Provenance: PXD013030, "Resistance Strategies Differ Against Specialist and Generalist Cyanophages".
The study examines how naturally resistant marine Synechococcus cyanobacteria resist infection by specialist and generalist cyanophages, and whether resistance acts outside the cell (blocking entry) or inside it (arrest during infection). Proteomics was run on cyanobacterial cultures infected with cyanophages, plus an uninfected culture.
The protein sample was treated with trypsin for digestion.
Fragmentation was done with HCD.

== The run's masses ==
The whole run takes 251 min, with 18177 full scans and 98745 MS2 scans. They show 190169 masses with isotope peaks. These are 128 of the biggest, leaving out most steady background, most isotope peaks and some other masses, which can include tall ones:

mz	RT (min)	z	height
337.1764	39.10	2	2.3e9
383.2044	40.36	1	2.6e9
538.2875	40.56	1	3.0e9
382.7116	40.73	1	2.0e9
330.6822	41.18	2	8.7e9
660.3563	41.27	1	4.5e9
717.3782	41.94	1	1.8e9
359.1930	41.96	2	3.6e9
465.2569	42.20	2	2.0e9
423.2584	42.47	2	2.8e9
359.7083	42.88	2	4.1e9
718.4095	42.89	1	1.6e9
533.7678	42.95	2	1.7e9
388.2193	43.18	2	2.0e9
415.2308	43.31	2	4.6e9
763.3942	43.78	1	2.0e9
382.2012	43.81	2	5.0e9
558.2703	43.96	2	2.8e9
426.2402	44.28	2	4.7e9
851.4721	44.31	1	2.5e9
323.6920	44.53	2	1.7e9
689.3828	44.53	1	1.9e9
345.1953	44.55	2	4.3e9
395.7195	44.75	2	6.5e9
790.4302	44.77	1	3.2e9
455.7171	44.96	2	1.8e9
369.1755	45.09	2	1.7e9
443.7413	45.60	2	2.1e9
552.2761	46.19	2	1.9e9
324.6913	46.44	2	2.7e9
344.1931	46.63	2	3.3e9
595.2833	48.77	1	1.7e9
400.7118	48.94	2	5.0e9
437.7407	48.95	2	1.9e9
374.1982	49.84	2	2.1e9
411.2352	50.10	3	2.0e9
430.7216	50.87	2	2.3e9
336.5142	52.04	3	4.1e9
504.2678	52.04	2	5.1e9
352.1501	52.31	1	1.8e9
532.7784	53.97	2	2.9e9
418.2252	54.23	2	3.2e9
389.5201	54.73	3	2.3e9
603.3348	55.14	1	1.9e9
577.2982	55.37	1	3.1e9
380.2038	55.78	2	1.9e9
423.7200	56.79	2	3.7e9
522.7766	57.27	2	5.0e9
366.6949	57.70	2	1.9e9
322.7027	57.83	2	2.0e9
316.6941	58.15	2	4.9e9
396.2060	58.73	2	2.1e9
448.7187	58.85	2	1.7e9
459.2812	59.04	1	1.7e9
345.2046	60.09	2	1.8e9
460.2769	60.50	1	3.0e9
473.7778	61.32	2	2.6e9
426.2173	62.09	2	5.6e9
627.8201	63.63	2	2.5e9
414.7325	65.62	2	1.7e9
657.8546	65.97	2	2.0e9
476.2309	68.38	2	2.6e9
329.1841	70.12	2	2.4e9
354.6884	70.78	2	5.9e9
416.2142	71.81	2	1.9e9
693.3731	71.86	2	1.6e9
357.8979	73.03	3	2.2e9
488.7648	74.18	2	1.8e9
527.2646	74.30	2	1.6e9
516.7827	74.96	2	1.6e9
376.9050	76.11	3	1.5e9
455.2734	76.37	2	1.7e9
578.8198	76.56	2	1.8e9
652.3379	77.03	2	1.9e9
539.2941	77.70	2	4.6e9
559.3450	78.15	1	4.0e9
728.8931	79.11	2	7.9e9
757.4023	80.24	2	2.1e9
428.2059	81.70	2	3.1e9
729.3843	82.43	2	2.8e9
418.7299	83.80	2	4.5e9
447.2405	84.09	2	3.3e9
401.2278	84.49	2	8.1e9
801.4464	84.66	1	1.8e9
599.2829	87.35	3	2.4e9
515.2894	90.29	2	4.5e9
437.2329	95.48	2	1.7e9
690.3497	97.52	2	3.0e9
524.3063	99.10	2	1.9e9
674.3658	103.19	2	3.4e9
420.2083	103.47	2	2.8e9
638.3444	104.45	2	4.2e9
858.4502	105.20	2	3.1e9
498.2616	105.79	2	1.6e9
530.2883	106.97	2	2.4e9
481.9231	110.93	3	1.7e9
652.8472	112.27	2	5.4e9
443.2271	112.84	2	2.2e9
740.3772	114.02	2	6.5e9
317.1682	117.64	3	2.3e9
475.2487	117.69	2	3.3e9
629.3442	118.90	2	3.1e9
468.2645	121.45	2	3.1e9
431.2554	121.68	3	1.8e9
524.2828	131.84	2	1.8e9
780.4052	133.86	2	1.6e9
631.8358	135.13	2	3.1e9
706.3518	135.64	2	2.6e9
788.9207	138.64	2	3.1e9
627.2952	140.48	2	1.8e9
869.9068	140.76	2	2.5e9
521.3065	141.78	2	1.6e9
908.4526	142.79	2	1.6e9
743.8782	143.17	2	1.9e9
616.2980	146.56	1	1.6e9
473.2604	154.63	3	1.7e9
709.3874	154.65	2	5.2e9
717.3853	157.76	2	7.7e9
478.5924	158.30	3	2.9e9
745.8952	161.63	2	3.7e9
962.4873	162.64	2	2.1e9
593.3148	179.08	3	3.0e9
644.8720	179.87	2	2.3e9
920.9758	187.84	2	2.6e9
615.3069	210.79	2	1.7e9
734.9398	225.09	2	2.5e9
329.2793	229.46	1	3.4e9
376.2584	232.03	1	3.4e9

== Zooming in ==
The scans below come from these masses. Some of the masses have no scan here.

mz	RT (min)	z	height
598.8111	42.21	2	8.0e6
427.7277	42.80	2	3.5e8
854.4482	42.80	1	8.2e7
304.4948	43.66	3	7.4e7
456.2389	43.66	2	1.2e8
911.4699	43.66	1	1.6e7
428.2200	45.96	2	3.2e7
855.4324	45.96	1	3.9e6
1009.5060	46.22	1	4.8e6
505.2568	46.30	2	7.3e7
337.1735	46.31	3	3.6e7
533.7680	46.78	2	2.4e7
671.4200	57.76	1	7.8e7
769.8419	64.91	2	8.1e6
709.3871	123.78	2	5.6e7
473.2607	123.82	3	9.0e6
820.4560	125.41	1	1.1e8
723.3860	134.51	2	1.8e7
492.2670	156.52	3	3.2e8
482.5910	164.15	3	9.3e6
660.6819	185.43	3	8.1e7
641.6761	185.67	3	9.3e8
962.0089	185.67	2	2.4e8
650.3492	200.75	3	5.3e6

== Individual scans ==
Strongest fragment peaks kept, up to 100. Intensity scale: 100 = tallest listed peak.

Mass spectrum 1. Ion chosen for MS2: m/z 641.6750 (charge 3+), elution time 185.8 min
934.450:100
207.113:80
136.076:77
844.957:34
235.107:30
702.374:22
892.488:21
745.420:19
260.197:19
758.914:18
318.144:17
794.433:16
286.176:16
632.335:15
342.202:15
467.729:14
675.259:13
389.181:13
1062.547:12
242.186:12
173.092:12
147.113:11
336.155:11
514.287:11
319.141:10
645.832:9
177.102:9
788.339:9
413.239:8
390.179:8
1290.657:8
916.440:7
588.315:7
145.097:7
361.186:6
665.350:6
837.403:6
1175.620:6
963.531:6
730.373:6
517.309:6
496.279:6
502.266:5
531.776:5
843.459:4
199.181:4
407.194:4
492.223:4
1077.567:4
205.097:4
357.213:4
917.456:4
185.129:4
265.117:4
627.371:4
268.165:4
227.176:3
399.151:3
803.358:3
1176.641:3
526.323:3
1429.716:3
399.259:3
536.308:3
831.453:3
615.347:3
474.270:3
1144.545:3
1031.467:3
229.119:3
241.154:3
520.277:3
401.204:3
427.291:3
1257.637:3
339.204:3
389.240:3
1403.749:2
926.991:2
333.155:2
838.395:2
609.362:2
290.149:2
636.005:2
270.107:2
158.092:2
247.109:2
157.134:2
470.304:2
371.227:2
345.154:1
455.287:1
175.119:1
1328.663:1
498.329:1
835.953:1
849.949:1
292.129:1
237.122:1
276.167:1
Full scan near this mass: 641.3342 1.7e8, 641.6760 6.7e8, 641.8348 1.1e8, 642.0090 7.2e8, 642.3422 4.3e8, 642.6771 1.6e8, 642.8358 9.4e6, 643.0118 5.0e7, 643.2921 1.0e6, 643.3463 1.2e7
Peptide matches:
- AYTALLDLKPGDEFEIK (prob. 0.99)
Ion assignments:
934.450 → y8
207.113 → a2
136.076 → Y immonium
844.957 → y15 2+
235.107 → b2
702.374 → y12 2+
260.197 → y2
758.914 → y13 2+
318.144 → b3-H2O
794.433 → y14 2+
286.176 → TAL internal
342.202 → LLD internal
467.729 → y8 2+
675.259 → PGDEFE internal
389.181 → b4-H2O
1062.547 → y9
242.186 → y2-H2O
173.092 → TA internal
147.113 → y1
336.155 → b3
645.832 → y11 2+
413.239 → ALLD internal
1290.657 → y11
916.440 → y8-H2O
588.315 → y10 2+
145.097 → TA-CO internal
665.350 → y5
837.403 → y7
1175.620 → y10
730.373 → b7-H2O
502.266 → b5-H2O
531.776 → y9 2+
843.459 → b8-H2O
199.181 → LL-CO internal
407.194 → b4
357.213 → DLK internal
185.129 → AL internal
265.117 → YT internal
268.165 → TAL-H2O internal
227.176 → LL internal
399.151 → PGDE internal
399.259 → TALL internal
536.308 → y4
615.347 → b6-H2O
229.119 → LD internal
520.277 → b5
389.240 → y3
1403.749 → y12
636.005 → precursor-NH3 3+
270.107 → PGD internal
247.109 → YT-H2O internal
157.134 → AL-CO internal
371.227 → y3-H2O
455.287 → LLDL internal
835.953 → y15-H2O 2+
237.122 → YT-CO internal
Probable second peptide in the scan: GFNAFIDQITR, 2+, precursor 641.33. Ions: y1 175.119, b2 205.097, y2 276.167, b3 319.141, b4 390.179, y4 517.309, y5 632.335, y6 745.420, y7 892.488, y8 963.531, y9 1077.567

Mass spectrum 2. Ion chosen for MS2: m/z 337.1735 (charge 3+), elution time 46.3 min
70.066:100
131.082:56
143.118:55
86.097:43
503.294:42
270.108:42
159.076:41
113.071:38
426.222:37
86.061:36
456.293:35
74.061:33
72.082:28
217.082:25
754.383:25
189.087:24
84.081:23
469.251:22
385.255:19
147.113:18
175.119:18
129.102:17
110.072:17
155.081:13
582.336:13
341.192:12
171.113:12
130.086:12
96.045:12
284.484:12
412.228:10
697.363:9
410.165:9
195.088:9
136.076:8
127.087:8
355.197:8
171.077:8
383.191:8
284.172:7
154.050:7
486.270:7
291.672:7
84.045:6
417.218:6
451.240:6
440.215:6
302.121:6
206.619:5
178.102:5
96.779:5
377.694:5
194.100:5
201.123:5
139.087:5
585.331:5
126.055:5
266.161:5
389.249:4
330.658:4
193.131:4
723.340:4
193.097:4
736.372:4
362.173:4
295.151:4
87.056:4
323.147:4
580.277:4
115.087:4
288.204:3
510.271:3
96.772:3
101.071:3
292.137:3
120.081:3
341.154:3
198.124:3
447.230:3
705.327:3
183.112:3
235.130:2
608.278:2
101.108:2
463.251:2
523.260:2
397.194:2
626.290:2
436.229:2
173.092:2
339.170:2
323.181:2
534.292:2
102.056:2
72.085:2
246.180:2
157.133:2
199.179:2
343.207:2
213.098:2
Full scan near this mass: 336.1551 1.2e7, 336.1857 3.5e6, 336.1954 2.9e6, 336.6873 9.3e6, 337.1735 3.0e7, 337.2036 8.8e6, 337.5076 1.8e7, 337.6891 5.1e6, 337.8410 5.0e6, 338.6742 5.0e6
Peptide matches:
- GTPGDLGAGHK (prob. 0.99)
Ion assignments:
70.066 → P immonium
131.082 → a2
143.118 → LG-CO internal
86.097 → L/I immonium
270.108 → PGD internal
159.076 → b2
426.222 → y9 2+
74.061 → y1 2+
754.383 → y8
84.081 → K-NH3 immonium
469.251 → y5
147.113 → y1
129.102 → y1-H2O
110.072 → H immonium
155.081 → PG internal
582.336 → y6
341.192 → y3
171.113 → LG internal
130.086 → y1-NH3
284.484 → y9 3+
412.228 → y4
697.363 → y7
410.165 → b5-H2O
195.088 → GH internal
127.087 → PG-CO internal
383.191 → PGDL internal
284.172 → y2
291.672 → y6 2+
417.218 → y9-H2O 2+
440.215 → PGDLG internal
206.619 → y4 2+
377.694 → y8 2+
266.161 → y2-H2O
736.372 → y8-H2O
323.147 → GAGH internal
580.277 → b7-H2O
235.130 → y5 2+
101.108 → K immonium
323.181 → y3-H2O

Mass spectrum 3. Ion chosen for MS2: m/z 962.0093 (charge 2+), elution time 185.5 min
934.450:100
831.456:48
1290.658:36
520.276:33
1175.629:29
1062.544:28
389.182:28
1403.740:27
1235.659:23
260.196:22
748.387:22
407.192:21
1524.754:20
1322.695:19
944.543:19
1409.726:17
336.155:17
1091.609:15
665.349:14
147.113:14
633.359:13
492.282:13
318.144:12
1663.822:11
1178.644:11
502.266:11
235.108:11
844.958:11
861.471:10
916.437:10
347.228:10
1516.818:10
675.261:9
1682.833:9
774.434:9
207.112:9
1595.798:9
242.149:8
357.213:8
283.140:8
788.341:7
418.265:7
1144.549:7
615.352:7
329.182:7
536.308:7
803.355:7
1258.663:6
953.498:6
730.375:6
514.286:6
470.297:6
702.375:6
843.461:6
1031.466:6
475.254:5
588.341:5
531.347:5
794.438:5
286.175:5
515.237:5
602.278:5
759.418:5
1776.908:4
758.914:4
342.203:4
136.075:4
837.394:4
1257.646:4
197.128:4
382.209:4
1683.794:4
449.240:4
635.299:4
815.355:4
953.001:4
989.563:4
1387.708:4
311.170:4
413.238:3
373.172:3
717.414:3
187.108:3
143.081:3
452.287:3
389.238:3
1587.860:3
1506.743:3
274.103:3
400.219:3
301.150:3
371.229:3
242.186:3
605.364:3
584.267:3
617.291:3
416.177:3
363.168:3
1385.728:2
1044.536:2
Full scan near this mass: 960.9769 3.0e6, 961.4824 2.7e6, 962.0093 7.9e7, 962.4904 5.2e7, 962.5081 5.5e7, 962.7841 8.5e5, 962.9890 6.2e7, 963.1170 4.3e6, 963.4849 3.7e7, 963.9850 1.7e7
The same neutral mass as scan 1, in a different charge state and at about the same time. Shared peaks include scan 1's y9, y10, y11, y12, y12 2+, y13 2+, y14 2+ and y15 2+.
Peptide matches:
- AYTALLDLKPGDEFEIK (prob. 0.99)
Ion assignments:
934.450 → y8
1290.658 → y11
520.276 → b5
1175.629 → y10
1062.544 → y9
389.182 → b4-H2O
1403.740 → y12
260.196 → y2
748.387 → b7
407.192 → b4
336.155 → b3
665.349 → y5
147.113 → y1
633.359 → b6
492.282 → a5
318.144 → b3-H2O
1663.822 → b15
502.266 → b5-H2O
235.108 → b2
844.958 → y15 2+
861.471 → b8
916.437 → y8-H2O
1516.818 → y13
675.261 → PGDEFE internal
207.112 → a2
357.213 → DLK internal
615.352 → b6-H2O
536.308 → y4
1258.663 → b12
953.498 → precursor-NH3 2+
730.375 → b7-H2O
470.297 → LDLK internal
702.375 → y12 2+
843.461 → b8-H2O
794.438 → y14 2+
286.175 → TAL internal
759.418 → y13 2+ isotope
1776.908 → b16
758.914 → y13 2+
342.203 → LLD internal
136.075 → Y immonium
837.394 → y7
449.240 → YTAL internal
953.001 → precursor-H2O 2+
989.563 → b9
1387.708 → b13
413.238 → ALLD internal
389.238 → y3
1587.860 → y14
371.229 → y3-H2O
242.186 → y2-H2O
605.364 → a6
1385.728 → y12-H2O
1044.536 → y9-H2O
Probable second peptide in the scan: AAVSADSSGSFIGGGELASLK, 2+, precursor 962.48. Ions: b2 143.081, b3 242.149, b4 329.182, y3 347.228, b5 400.219, y4 418.265, y5 531.347, b7 602.278, y7 717.414, y8 774.434, y9 831.456, y10 944.543, y11 1091.609, y12 1178.644, y13 1235.659, y14 1322.695, y15 1409.726, y16 1524.754, y17 1595.798

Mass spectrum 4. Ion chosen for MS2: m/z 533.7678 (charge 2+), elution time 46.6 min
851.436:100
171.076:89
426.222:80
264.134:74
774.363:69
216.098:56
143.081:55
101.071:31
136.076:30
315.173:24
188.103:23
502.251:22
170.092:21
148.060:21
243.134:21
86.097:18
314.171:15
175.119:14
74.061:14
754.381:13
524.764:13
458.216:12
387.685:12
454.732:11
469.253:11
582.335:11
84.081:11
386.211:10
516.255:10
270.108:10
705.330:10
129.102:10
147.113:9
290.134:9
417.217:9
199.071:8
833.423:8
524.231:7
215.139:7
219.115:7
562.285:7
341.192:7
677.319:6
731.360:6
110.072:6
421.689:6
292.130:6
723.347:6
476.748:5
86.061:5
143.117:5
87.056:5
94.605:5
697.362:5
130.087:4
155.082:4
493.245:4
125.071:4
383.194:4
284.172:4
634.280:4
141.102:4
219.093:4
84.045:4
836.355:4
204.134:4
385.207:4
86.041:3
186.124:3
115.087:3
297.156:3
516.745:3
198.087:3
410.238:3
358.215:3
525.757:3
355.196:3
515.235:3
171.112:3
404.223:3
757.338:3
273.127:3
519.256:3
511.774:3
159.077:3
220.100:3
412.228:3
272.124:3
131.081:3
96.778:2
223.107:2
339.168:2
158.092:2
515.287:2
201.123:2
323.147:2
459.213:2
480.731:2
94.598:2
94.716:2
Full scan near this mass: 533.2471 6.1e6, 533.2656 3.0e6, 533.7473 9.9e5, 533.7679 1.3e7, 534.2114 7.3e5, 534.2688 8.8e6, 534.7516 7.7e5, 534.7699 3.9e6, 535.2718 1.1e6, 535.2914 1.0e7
Peptide matches: none found

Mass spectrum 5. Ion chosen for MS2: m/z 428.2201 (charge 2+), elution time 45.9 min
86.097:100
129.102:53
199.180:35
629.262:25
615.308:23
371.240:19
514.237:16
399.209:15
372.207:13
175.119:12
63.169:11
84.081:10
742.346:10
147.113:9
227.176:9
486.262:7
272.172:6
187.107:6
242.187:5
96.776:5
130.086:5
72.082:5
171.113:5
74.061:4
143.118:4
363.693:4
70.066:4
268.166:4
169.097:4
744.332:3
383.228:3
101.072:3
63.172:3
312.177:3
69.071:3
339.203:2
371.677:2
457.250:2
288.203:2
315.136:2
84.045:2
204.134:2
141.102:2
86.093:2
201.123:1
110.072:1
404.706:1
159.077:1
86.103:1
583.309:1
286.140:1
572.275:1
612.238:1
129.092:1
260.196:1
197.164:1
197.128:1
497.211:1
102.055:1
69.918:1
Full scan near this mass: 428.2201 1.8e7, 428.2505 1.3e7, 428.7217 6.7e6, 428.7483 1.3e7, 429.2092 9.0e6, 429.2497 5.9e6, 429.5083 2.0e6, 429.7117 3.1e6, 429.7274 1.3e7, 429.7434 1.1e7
Peptide matches:
- ILDN(deam)SHR (prob. 0.99)
Ion assignments:
86.097 → L/I immonium
199.180 → a2
629.262 → y5
514.237 → y4
399.209 → y3
175.119 → y1
742.346 → y6
227.176 → b2
312.177 → y2
371.677 → y6 2+
315.136 → y5 2+
110.072 → H immonium
612.238 → y5-NH3
497.211 → y4-NH3

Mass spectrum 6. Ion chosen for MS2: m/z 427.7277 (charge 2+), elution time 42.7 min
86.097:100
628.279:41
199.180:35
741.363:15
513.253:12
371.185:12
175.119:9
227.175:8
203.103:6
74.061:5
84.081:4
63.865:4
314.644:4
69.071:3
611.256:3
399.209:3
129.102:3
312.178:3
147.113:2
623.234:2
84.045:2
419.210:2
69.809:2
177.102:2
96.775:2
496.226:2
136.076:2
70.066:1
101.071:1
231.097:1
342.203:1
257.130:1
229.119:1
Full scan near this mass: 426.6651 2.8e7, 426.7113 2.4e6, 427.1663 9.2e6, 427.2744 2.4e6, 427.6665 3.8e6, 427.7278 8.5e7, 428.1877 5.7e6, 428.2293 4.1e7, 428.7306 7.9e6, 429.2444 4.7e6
Against scan 5, this peptide measures about 0.98 Da lighter. Recurring here: that scan's b2, y1, y2 and y3. Shifted by that mass, divided by the ion's charge: scan 5's y4 to 513.253, y5 to 628.279, y5 2+ to 314.644, y6 to 741.363, y6 2+ to 371.185.
Peptide matches:
- ILDNSHR (prob. 0.99)
Ion assignments:
86.097 → L/I immonium
628.279 → y5
199.180 → a2
741.363 → y6
513.253 → y4
371.185 → y6 2+
175.119 → y1
227.175 → b2
314.644 → y5 2+
611.256 → y5-NH3
399.209 → y3
312.178 → y2
419.210 → precursor-NH3 2+
496.226 → y4-NH3
342.203 → b3
257.130 → y4 2+
229.119 → LD internal

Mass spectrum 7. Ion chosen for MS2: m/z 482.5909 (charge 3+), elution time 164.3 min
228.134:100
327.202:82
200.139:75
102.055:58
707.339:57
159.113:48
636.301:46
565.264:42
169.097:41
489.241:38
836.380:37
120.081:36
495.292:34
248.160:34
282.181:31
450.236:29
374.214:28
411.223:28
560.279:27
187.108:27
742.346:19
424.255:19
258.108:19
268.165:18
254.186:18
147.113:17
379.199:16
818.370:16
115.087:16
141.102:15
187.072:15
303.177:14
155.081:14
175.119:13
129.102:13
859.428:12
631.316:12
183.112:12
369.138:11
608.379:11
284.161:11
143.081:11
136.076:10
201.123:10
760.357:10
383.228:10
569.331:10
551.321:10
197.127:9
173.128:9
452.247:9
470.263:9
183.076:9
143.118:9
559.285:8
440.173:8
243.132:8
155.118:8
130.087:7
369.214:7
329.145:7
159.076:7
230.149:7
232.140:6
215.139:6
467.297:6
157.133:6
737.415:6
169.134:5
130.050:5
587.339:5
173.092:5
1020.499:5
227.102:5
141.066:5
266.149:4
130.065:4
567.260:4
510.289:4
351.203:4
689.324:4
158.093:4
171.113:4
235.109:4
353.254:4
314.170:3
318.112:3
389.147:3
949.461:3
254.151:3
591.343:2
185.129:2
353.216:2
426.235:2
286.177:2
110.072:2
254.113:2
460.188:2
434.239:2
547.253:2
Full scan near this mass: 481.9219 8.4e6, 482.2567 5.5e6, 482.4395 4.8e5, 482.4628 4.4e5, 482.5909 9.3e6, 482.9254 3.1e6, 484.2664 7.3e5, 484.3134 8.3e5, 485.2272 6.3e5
Peptide matches:
- SVVTTVVT(fo)AADAAGR (prob. 0.90)
Ion assignments:
159.113 → a2
169.097 → b2-H2O
489.241 → y5
374.214 → y4
560.279 → y6
187.108 → b2
742.346 → y8-H2O
258.108 → AAD internal
268.165 → b3-H2O
303.177 → y3
175.119 → y1
859.428 → y9
631.316 → y7
760.357 → y8
569.331 → b6-H2O
470.263 → b5-H2O
369.214 → b4-H2O
329.145 → AADA internal
232.140 → y2
587.339 → b6
158.093 → y1-NH3
286.177 → b3

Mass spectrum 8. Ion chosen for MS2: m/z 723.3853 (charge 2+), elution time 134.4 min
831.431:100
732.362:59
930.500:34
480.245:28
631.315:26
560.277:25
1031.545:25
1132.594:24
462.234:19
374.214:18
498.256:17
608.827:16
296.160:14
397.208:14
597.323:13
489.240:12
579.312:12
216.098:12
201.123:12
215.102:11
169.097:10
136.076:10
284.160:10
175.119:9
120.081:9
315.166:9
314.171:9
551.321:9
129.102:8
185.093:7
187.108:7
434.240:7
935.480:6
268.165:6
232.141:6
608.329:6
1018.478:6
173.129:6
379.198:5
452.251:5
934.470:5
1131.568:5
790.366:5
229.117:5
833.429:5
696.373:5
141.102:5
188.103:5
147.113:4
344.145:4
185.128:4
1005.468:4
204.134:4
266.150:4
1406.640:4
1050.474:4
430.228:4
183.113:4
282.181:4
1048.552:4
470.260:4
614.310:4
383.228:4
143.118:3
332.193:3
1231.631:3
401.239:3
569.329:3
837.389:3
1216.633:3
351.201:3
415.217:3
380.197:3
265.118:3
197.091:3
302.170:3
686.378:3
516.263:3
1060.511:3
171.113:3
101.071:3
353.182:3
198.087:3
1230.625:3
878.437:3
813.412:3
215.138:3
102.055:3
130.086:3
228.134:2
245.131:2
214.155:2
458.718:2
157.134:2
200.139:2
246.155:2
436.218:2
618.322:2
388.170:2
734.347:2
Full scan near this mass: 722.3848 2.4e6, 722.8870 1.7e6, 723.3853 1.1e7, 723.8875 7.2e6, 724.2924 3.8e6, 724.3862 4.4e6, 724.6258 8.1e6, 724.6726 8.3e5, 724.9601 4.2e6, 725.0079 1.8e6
The same neutral mass as scan 7, at another charge, but 30 min earlier. A modification may sit on another residue here, which would move the fragments between the two sites. Shared peaks include scan 7's y1, y2, y4, y5, y6 and y7.
Peptide matches:
- S(fo)VVTTVVTAADAAGR (prob. 0.70)
- (fo)-SVVTTVVTAADAAGR (prob. 0.20)
Localization is not certain.
Ion assignments for the first candidate:
831.431 → y9
732.362 → y8
930.500 → y10
631.315 → y7
560.277 → y6
1031.545 → y11
1132.594 → y12
374.214 → y4
498.256 → b5-H2O
296.160 → b3-H2O
397.208 → b4-H2O
597.323 → b6-H2O
489.240 → y5
201.123 → VT internal
215.102 → b2
284.160 → VTT-H2O internal
175.119 → y1
314.171 → b3
187.108 → a2
232.141 → y2
173.129 → VT-CO internal
183.113 → VT-H2O internal
401.239 → VVTT internal
415.217 → b4
197.091 → b2-H2O
302.170 → VTT internal
516.263 → b5
813.412 → y9-H2O

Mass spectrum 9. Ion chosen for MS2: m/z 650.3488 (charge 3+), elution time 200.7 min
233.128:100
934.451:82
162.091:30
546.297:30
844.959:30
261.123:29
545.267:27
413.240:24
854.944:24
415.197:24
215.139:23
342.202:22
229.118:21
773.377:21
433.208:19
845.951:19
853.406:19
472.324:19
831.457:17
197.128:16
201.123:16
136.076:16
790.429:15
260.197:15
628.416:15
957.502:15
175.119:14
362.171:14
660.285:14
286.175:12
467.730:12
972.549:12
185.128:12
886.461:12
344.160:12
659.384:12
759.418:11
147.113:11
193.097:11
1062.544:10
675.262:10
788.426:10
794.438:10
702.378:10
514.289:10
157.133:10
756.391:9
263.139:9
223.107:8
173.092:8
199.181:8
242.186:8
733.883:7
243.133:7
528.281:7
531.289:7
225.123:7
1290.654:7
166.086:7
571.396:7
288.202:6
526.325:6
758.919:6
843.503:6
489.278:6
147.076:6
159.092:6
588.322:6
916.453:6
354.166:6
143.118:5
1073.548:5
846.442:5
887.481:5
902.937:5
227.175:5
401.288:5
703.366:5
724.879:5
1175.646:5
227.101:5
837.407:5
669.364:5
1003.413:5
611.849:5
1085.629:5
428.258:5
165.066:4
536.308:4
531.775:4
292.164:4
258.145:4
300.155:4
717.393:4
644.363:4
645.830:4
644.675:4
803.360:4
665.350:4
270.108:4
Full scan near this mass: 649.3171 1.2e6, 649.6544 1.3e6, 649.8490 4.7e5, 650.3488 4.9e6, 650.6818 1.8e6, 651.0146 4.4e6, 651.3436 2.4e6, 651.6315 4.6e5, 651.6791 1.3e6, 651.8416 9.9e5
Against scan 3, this peptide measures about 26.02 Da heavier. Recurring here: that scan's y8, y9, y10, y11, y12 2+, y13 2+, y14 2+ and y15 2+. Shifted by that mass: scan 3's b2 to 261.123, b3 to 362.171, b4 to 433.208, b5 to 546.297, b6 to 659.384.
Peptide matches:
- (+26)-AYTALLDLKPGDEFEIK (prob. 0.70)
- something else (prob. 0.30)
Ion assignments:
233.128 → a2
934.451 → y8
546.297 → b5
844.959 → y15 2+
261.123 → b2
413.240 → ALLD internal
415.197 → b4-H2O
215.139 → EI-CO internal
342.202 → LLD internal
229.118 → LD internal
433.208 → b4
201.123 → LD-CO internal
136.076 → Y immonium
260.197 → y2
362.171 → b3
286.175 → TAL internal
467.730 → y8 2+
185.128 → AL internal
344.160 → b3-H2O
659.384 → b6
759.418 → y13 2+ isotope
147.113 → y1
1062.544 → y9
675.262 → PGDEFE internal
794.438 → y14 2+
702.378 → y12 2+
157.133 → AL-CO internal
756.391 → b7-H2O
173.092 → TA internal
199.181 → LL-CO internal
242.186 → y2-H2O
243.133 → EI internal
528.281 → b5-H2O
225.123 → EI-H2O internal
1290.654 → y11
758.919 → y13 2+
588.322 → y10 2+
916.453 → y8-H2O
887.481 → b8
227.175 → LL internal
1175.646 → y10
837.407 → y7
536.308 → y4
531.775 → y9 2+
645.830 → y11 2+
644.675 → precursor-NH3 3+
665.350 → y5
270.108 → PGD internal

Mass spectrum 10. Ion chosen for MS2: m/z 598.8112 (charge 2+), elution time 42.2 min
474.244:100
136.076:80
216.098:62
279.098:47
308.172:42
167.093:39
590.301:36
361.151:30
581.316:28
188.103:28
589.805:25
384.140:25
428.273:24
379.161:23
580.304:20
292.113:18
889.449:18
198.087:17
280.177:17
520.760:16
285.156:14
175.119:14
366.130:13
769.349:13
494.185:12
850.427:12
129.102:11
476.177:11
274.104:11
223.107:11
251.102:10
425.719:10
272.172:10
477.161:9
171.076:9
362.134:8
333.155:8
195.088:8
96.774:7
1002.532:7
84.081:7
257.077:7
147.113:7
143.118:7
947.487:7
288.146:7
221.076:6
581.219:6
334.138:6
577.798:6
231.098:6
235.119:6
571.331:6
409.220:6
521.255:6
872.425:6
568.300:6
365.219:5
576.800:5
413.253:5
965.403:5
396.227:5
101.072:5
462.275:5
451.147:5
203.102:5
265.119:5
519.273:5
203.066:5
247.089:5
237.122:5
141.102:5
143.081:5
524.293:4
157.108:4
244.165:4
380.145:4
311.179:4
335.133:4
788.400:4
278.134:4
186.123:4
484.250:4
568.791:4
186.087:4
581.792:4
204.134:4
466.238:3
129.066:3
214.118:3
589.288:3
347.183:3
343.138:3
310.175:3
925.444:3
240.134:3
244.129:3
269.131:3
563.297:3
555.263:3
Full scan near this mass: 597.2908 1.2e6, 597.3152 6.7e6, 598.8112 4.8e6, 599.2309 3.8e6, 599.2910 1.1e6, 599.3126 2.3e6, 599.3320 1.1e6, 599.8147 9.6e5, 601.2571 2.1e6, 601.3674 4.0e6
Peptide matches:
- H(cam)LTGTSDRPR (prob. 0.75)
- (cam)-HLTGTSDRPR (prob. 0.10)
Localization is not certain.
Ion assignments for the first candidate:
308.172 → b2
167.093 → a1
590.301 → precursor-NH3 2+
589.805 → precursor-H2O 2+
428.273 → y3
889.449 → y8
280.177 → a2
175.119 → y1
769.349 → b7
272.172 → y2
1002.532 → y9
409.220 → b3
872.425 → y8-NH3
157.108 → y1-H2O
788.400 → y7
466.238 → b4
925.444 → b8

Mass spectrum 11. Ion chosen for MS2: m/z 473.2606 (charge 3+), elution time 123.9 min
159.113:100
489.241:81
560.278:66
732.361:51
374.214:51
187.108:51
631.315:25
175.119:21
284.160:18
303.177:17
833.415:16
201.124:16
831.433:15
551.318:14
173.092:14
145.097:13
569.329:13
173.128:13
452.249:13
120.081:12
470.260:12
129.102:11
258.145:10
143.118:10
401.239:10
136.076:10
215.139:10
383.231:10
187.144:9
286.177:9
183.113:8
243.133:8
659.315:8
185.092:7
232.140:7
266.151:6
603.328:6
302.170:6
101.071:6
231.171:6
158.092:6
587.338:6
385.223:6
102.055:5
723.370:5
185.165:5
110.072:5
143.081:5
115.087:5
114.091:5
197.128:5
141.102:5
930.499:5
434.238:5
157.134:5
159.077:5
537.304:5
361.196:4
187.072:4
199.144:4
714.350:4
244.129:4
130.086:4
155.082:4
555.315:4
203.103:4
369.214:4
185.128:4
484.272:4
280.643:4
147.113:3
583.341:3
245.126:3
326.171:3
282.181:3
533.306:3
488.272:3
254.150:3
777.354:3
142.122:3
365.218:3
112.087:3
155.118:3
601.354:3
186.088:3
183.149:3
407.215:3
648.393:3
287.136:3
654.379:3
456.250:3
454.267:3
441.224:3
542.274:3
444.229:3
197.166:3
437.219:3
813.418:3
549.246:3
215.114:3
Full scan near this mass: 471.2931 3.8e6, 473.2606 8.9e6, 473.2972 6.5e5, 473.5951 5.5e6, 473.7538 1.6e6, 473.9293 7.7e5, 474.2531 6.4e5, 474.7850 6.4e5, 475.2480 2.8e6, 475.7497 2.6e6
Against scan 7, the neutral mass is about 27.99 Da lighter. Recurring here: that scan's b6, y1, y2, y3, y4, y5, y6 and y7. Moved by the same mass: scan 7's y8 to 732.361, y9 to 831.433.
Peptide matches:
- SVVTTVVTAADAAGR (prob. 0.99)
Ion assignments:
159.113 → a2
489.241 → y5
560.278 → y6
732.361 → y8
374.214 → y4
187.108 → b2
631.315 → y7
175.119 → y1
284.160 → VTT-H2O internal
303.177 → y3
201.124 → VT internal
831.433 → y9
173.092 → TA internal
145.097 → TA-CO internal
569.329 → b6-H2O
173.128 → VT-CO internal
470.260 → b5-H2O
401.239 → VVTT internal
286.177 → b3
183.113 → VT-H2O internal
185.092 → TT-H2O internal
232.140 → y2
302.170 → VTT internal
158.092 → y1-NH3
587.338 → b6
143.081 → AA internal
115.087 → AA-CO internal
930.499 → y10
159.077 → AD-CO internal
187.072 → AD internal
199.144 → VV internal
714.350 → y8-H2O
244.129 → TAA internal
155.082 → TA-H2O internal
203.103 → TT internal
369.214 → b4-H2O
280.643 → y6 2+
245.126 → y5 2+
488.272 → b5
112.087 → R-NH3 immonium
407.215 → y9-H2O 2+
542.274 → y6-H2O
813.418 → y9-H2O
215.114 → y2-NH3

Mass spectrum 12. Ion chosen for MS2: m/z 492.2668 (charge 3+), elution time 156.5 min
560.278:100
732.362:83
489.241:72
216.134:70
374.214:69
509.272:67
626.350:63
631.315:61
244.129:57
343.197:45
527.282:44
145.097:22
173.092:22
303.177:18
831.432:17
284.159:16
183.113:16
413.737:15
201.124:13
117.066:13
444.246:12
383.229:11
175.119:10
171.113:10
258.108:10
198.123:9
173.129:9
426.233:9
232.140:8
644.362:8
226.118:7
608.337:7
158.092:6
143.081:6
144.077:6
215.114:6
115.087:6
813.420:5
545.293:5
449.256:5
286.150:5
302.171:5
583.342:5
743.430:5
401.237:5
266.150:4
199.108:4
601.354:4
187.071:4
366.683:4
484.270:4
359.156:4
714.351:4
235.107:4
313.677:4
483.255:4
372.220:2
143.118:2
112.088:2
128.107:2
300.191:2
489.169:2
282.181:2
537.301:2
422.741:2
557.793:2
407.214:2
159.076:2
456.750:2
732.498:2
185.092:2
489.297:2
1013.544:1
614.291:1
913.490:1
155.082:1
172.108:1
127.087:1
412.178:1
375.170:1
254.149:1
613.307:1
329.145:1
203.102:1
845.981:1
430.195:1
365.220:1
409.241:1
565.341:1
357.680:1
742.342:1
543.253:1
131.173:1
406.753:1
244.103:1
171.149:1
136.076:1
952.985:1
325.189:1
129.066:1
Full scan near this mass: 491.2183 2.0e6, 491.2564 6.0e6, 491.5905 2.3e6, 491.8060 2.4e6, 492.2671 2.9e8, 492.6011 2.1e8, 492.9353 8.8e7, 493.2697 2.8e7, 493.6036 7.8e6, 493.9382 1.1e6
Compared with scan 11, this peptide measures about 57.02 Da heavier. Shared peaks include that scan's y2, y3, y4, y5, y6, y7, y8 and y9. Moved by the same mass: scan 11's b2 to 244.129, b3 to 343.197, b5 to 545.293, b6 to 644.362.
Peptide matches:
- (cam)-SVVTTVVTAADAAGR (prob. 0.75)
- something else (prob. 0.25)
Ion assignments:
560.278 → y6
732.362 → y8
489.241 → y5
216.134 → a2
374.214 → y4
626.350 → b6-H2O
631.315 → y7
244.129 → b2
343.197 → b3
527.282 → b5-H2O
145.097 → TA-CO internal
173.092 → TA internal
303.177 → y3
831.432 → y9
284.159 → VTT-H2O internal
183.113 → VT-H2O internal
201.124 → VT internal
117.066 → a1
444.246 → b4
175.119 → y1
258.108 → AAD internal
173.129 → VT-CO internal
426.233 → b4-H2O
232.140 → y2
644.362 → b6
226.118 → b2-H2O
158.092 → y1-NH3
143.081 → AA internal
215.114 → y2-NH3
115.087 → AA-CO internal
813.420 → y9-H2O
545.293 → b5
286.150 → y3-NH3
302.171 → VTT internal
743.430 → b7
401.237 → VVTT internal
187.071 → AD internal
366.683 → y8 2+
359.156 → TAAD internal
714.351 → y8-H2O
112.088 → R-NH3 immonium
300.191 → VVT internal
282.181 → VVT-H2O internal
557.793 → y12-H2O 2+
407.214 → y9-H2O 2+
159.076 → AD-CO internal
456.750 → y10-H2O 2+
185.092 → TT-H2O internal
1013.544 → y11-H2O
614.291 → y7-NH3
155.082 → TA-H2O internal
613.307 → y7-H2O
329.145 → AADA internal
203.102 → TT internal
357.680 → y8-H2O 2+
543.253 → y6-NH3
325.189 → b3-H2O
129.066 → AG internal

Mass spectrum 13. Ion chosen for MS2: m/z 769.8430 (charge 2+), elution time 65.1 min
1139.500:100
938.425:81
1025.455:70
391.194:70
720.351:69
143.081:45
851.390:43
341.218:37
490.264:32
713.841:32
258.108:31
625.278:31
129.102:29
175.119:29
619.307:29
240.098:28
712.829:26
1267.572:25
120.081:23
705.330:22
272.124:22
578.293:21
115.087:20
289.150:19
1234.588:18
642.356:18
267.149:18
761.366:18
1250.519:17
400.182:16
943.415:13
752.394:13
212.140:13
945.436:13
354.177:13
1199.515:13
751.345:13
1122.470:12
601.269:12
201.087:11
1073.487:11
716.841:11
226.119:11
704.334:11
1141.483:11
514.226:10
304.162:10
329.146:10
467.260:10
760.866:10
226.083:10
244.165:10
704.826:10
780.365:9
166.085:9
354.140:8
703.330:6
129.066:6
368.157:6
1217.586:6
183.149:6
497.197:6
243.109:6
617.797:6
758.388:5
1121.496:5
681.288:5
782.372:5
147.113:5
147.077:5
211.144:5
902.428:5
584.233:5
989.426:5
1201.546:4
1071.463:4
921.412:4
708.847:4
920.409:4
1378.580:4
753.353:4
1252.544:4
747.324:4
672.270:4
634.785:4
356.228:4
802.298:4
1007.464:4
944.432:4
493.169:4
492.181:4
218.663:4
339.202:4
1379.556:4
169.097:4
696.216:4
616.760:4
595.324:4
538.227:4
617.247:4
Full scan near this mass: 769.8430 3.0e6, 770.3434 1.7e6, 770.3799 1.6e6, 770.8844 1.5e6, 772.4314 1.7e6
Peptide matches:
- AAEQNSSMTEVSER (prob. 0.99)
Ion assignments:
1139.500 → y10
938.425 → y8
1025.455 → y9
391.194 → y3
720.351 → y6
143.081 → b2
851.390 → y7
490.264 → y4
258.108 → EQ internal
625.278 → y11-H2O 2+
175.119 → y1
619.307 → y5
240.098 → EQ-H2O internal
272.124 → b3
115.087 → a2
1250.519 → y11-NH3
400.182 → b4
1122.470 → y10-NH3
201.087 → AE internal
514.226 → b5
304.162 → y2
329.146 → AEQ internal
703.330 → y6-NH3
497.197 → b5-NH3
243.109 → QN internal
1121.496 → y10-H2O
584.233 → b6-NH3
921.412 → y8-H2O isotope
920.409 → y8-H2O
1378.580 → y12-H2O
802.298 → b8-NH3

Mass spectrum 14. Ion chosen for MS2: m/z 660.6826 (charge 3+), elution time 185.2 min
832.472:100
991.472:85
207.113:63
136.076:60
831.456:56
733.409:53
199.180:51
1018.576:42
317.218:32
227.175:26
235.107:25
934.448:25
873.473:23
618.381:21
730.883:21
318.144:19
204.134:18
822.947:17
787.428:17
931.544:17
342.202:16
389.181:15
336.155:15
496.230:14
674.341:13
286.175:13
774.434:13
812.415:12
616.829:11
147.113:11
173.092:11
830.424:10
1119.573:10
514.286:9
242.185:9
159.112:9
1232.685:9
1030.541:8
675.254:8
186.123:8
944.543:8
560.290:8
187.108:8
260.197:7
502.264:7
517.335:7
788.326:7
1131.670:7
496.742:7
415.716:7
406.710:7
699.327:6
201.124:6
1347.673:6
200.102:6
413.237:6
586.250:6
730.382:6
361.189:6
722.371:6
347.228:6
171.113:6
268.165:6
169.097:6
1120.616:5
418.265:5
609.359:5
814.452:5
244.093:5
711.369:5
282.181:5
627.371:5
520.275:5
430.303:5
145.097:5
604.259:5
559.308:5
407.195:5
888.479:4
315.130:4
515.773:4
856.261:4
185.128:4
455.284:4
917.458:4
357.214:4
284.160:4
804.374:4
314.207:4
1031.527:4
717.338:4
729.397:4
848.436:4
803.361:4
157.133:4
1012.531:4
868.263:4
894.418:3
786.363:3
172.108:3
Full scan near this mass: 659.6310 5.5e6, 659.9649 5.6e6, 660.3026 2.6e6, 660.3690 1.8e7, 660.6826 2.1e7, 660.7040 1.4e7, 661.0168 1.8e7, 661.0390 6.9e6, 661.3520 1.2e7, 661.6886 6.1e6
Relative to scan 3, this peptide measures about 57.02 Da heavier. Recurring here: scan 3's b2, b3, b4 and b5. Moved by the same mass: that scan's y1 to 204.134, y2 to 317.218, y5 to 722.371, y7 to 894.418, y8 to 991.472.
Peptide matches:
- AYTALLDLKPGDEFEIK(cam) (prob. 0.70)
- something else (prob. 0.30)
Ion assignments:
991.472 → y8
207.113 → a2
136.076 → Y immonium
317.218 → y2
235.107 → b2
873.473 → y15 2+
730.883 → y12 2+
318.144 → b3-H2O
204.134 → y1
822.947 → y14 2+
787.428 → y13 2+
342.202 → LLD internal
389.181 → b4-H2O
336.155 → b3
674.341 → y11 2+
286.175 → TAL internal
616.829 → y10 2+
1119.573 → y9
159.112 → y2 2+
186.123 → y1-H2O
560.290 → y9 2+
187.108 → y1-NH3
502.264 → b5-H2O
1347.673 → y11
413.237 → ALLD internal
730.382 → b7-H2O
722.371 → y5
268.165 → TAL-H2O internal
520.275 → b5
407.195 → b4
455.284 → LLDL internal
357.214 → DLK internal
894.418 → y7

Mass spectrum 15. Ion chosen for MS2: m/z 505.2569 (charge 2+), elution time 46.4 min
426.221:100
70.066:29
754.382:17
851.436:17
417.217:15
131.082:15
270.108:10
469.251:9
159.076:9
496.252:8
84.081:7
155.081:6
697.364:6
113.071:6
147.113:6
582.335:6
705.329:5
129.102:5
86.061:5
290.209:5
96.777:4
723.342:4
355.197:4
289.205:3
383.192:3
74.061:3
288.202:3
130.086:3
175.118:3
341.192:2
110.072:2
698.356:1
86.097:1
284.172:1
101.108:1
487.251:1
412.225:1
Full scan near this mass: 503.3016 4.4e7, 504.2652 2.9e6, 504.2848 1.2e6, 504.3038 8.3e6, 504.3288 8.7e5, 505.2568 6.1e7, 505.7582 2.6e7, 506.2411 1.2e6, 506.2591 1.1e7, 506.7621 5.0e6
The same neutral mass as scan 2, at another charge and at about the same time. The peaks in common include scan 2's y2, y3, y4, y5, y6, y7, y8 and y9 2+.
Peptide matches:
- GTPGDLGAGHK (prob. 0.99)
Ion assignments:
426.221 → y9 2+
70.066 → P immonium
754.382 → y8
851.436 → y9
417.217 → y9-H2O 2+
131.082 → a2
270.108 → PGD internal
469.251 → y5
159.076 → b2
496.252 → precursor-H2O 2+
84.081 → K-NH3 immonium
155.081 → PG internal
697.364 → y7
147.113 → y1
582.335 → y6
129.102 → y1-H2O
383.192 → PGDL internal
74.061 → T immonium
130.086 → y1-NH3
341.192 → y3
110.072 → H immonium
86.097 → L/I immonium
284.172 → y2
101.108 → K immonium
412.225 → y4

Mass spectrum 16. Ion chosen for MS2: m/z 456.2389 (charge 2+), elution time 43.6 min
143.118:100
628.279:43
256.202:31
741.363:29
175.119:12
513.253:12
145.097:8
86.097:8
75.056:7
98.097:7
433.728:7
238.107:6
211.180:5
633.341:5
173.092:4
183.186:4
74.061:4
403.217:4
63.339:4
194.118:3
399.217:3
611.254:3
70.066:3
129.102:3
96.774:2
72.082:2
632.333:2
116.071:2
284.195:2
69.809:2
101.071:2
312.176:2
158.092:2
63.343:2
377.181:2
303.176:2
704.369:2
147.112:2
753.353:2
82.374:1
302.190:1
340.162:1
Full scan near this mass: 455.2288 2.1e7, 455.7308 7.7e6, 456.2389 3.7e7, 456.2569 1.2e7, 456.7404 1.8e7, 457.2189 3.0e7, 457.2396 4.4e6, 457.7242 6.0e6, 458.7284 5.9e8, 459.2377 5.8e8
Relative to scan 6, the neutral mass is about 57.02 Da heavier. Recurring here: scan 6's y1, y2, y4, y5 and y6. Moved by the same mass: scan 6's b2 to 284.195.
Peptide matches:
- (cam)-ILDNSHR (prob. 0.85)
- something else (prob. 0.15)
Ion assignments:
143.118 → a1
628.279 → y5
256.202 → a2
741.363 → y6
175.119 → y1
513.253 → y4
86.097 → L/I immonium
611.254 → y5-NH3
284.195 → b2
312.176 → y2
158.092 → y1-NH3

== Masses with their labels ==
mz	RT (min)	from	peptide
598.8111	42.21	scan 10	H(cam)LTGTSDRPR (site uncertain)
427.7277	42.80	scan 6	ILDNSHR
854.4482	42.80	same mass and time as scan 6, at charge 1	ILDNSHR
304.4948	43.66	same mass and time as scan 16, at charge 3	(cam)-ILDNSHR
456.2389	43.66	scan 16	(cam)-ILDNSHR
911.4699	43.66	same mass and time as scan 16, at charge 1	(cam)-ILDNSHR
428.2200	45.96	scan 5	ILDN(deam)SHR
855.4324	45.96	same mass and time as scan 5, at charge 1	ILDN(deam)SHR
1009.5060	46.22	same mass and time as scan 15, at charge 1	GTPGDLGAGHK
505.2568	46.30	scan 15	GTPGDLGAGHK
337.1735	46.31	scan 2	GTPGDLGAGHK
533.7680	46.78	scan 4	not assigned
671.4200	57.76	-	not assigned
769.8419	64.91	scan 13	AAEQNSSMTEVSER
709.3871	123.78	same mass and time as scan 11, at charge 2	SVVTTVVTAADAAGR
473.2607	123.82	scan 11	SVVTTVVTAADAAGR
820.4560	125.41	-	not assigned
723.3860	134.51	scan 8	S(fo)VVTTVVTAADAAGR (site uncertain)
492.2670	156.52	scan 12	(cam)-SVVTTVVTAADAAGR (uncertain)
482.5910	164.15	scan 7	SVVTTVVT(fo)AADAAGR
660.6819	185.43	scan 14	AYTALLDLKPGDEFEIK(cam) (uncertain)
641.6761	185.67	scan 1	AYTALLDLKPGDEFEIK
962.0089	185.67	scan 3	AYTALLDLKPGDEFEIK
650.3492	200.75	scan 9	(+26)-AYTALLDLKPGDEFEIK (uncertain)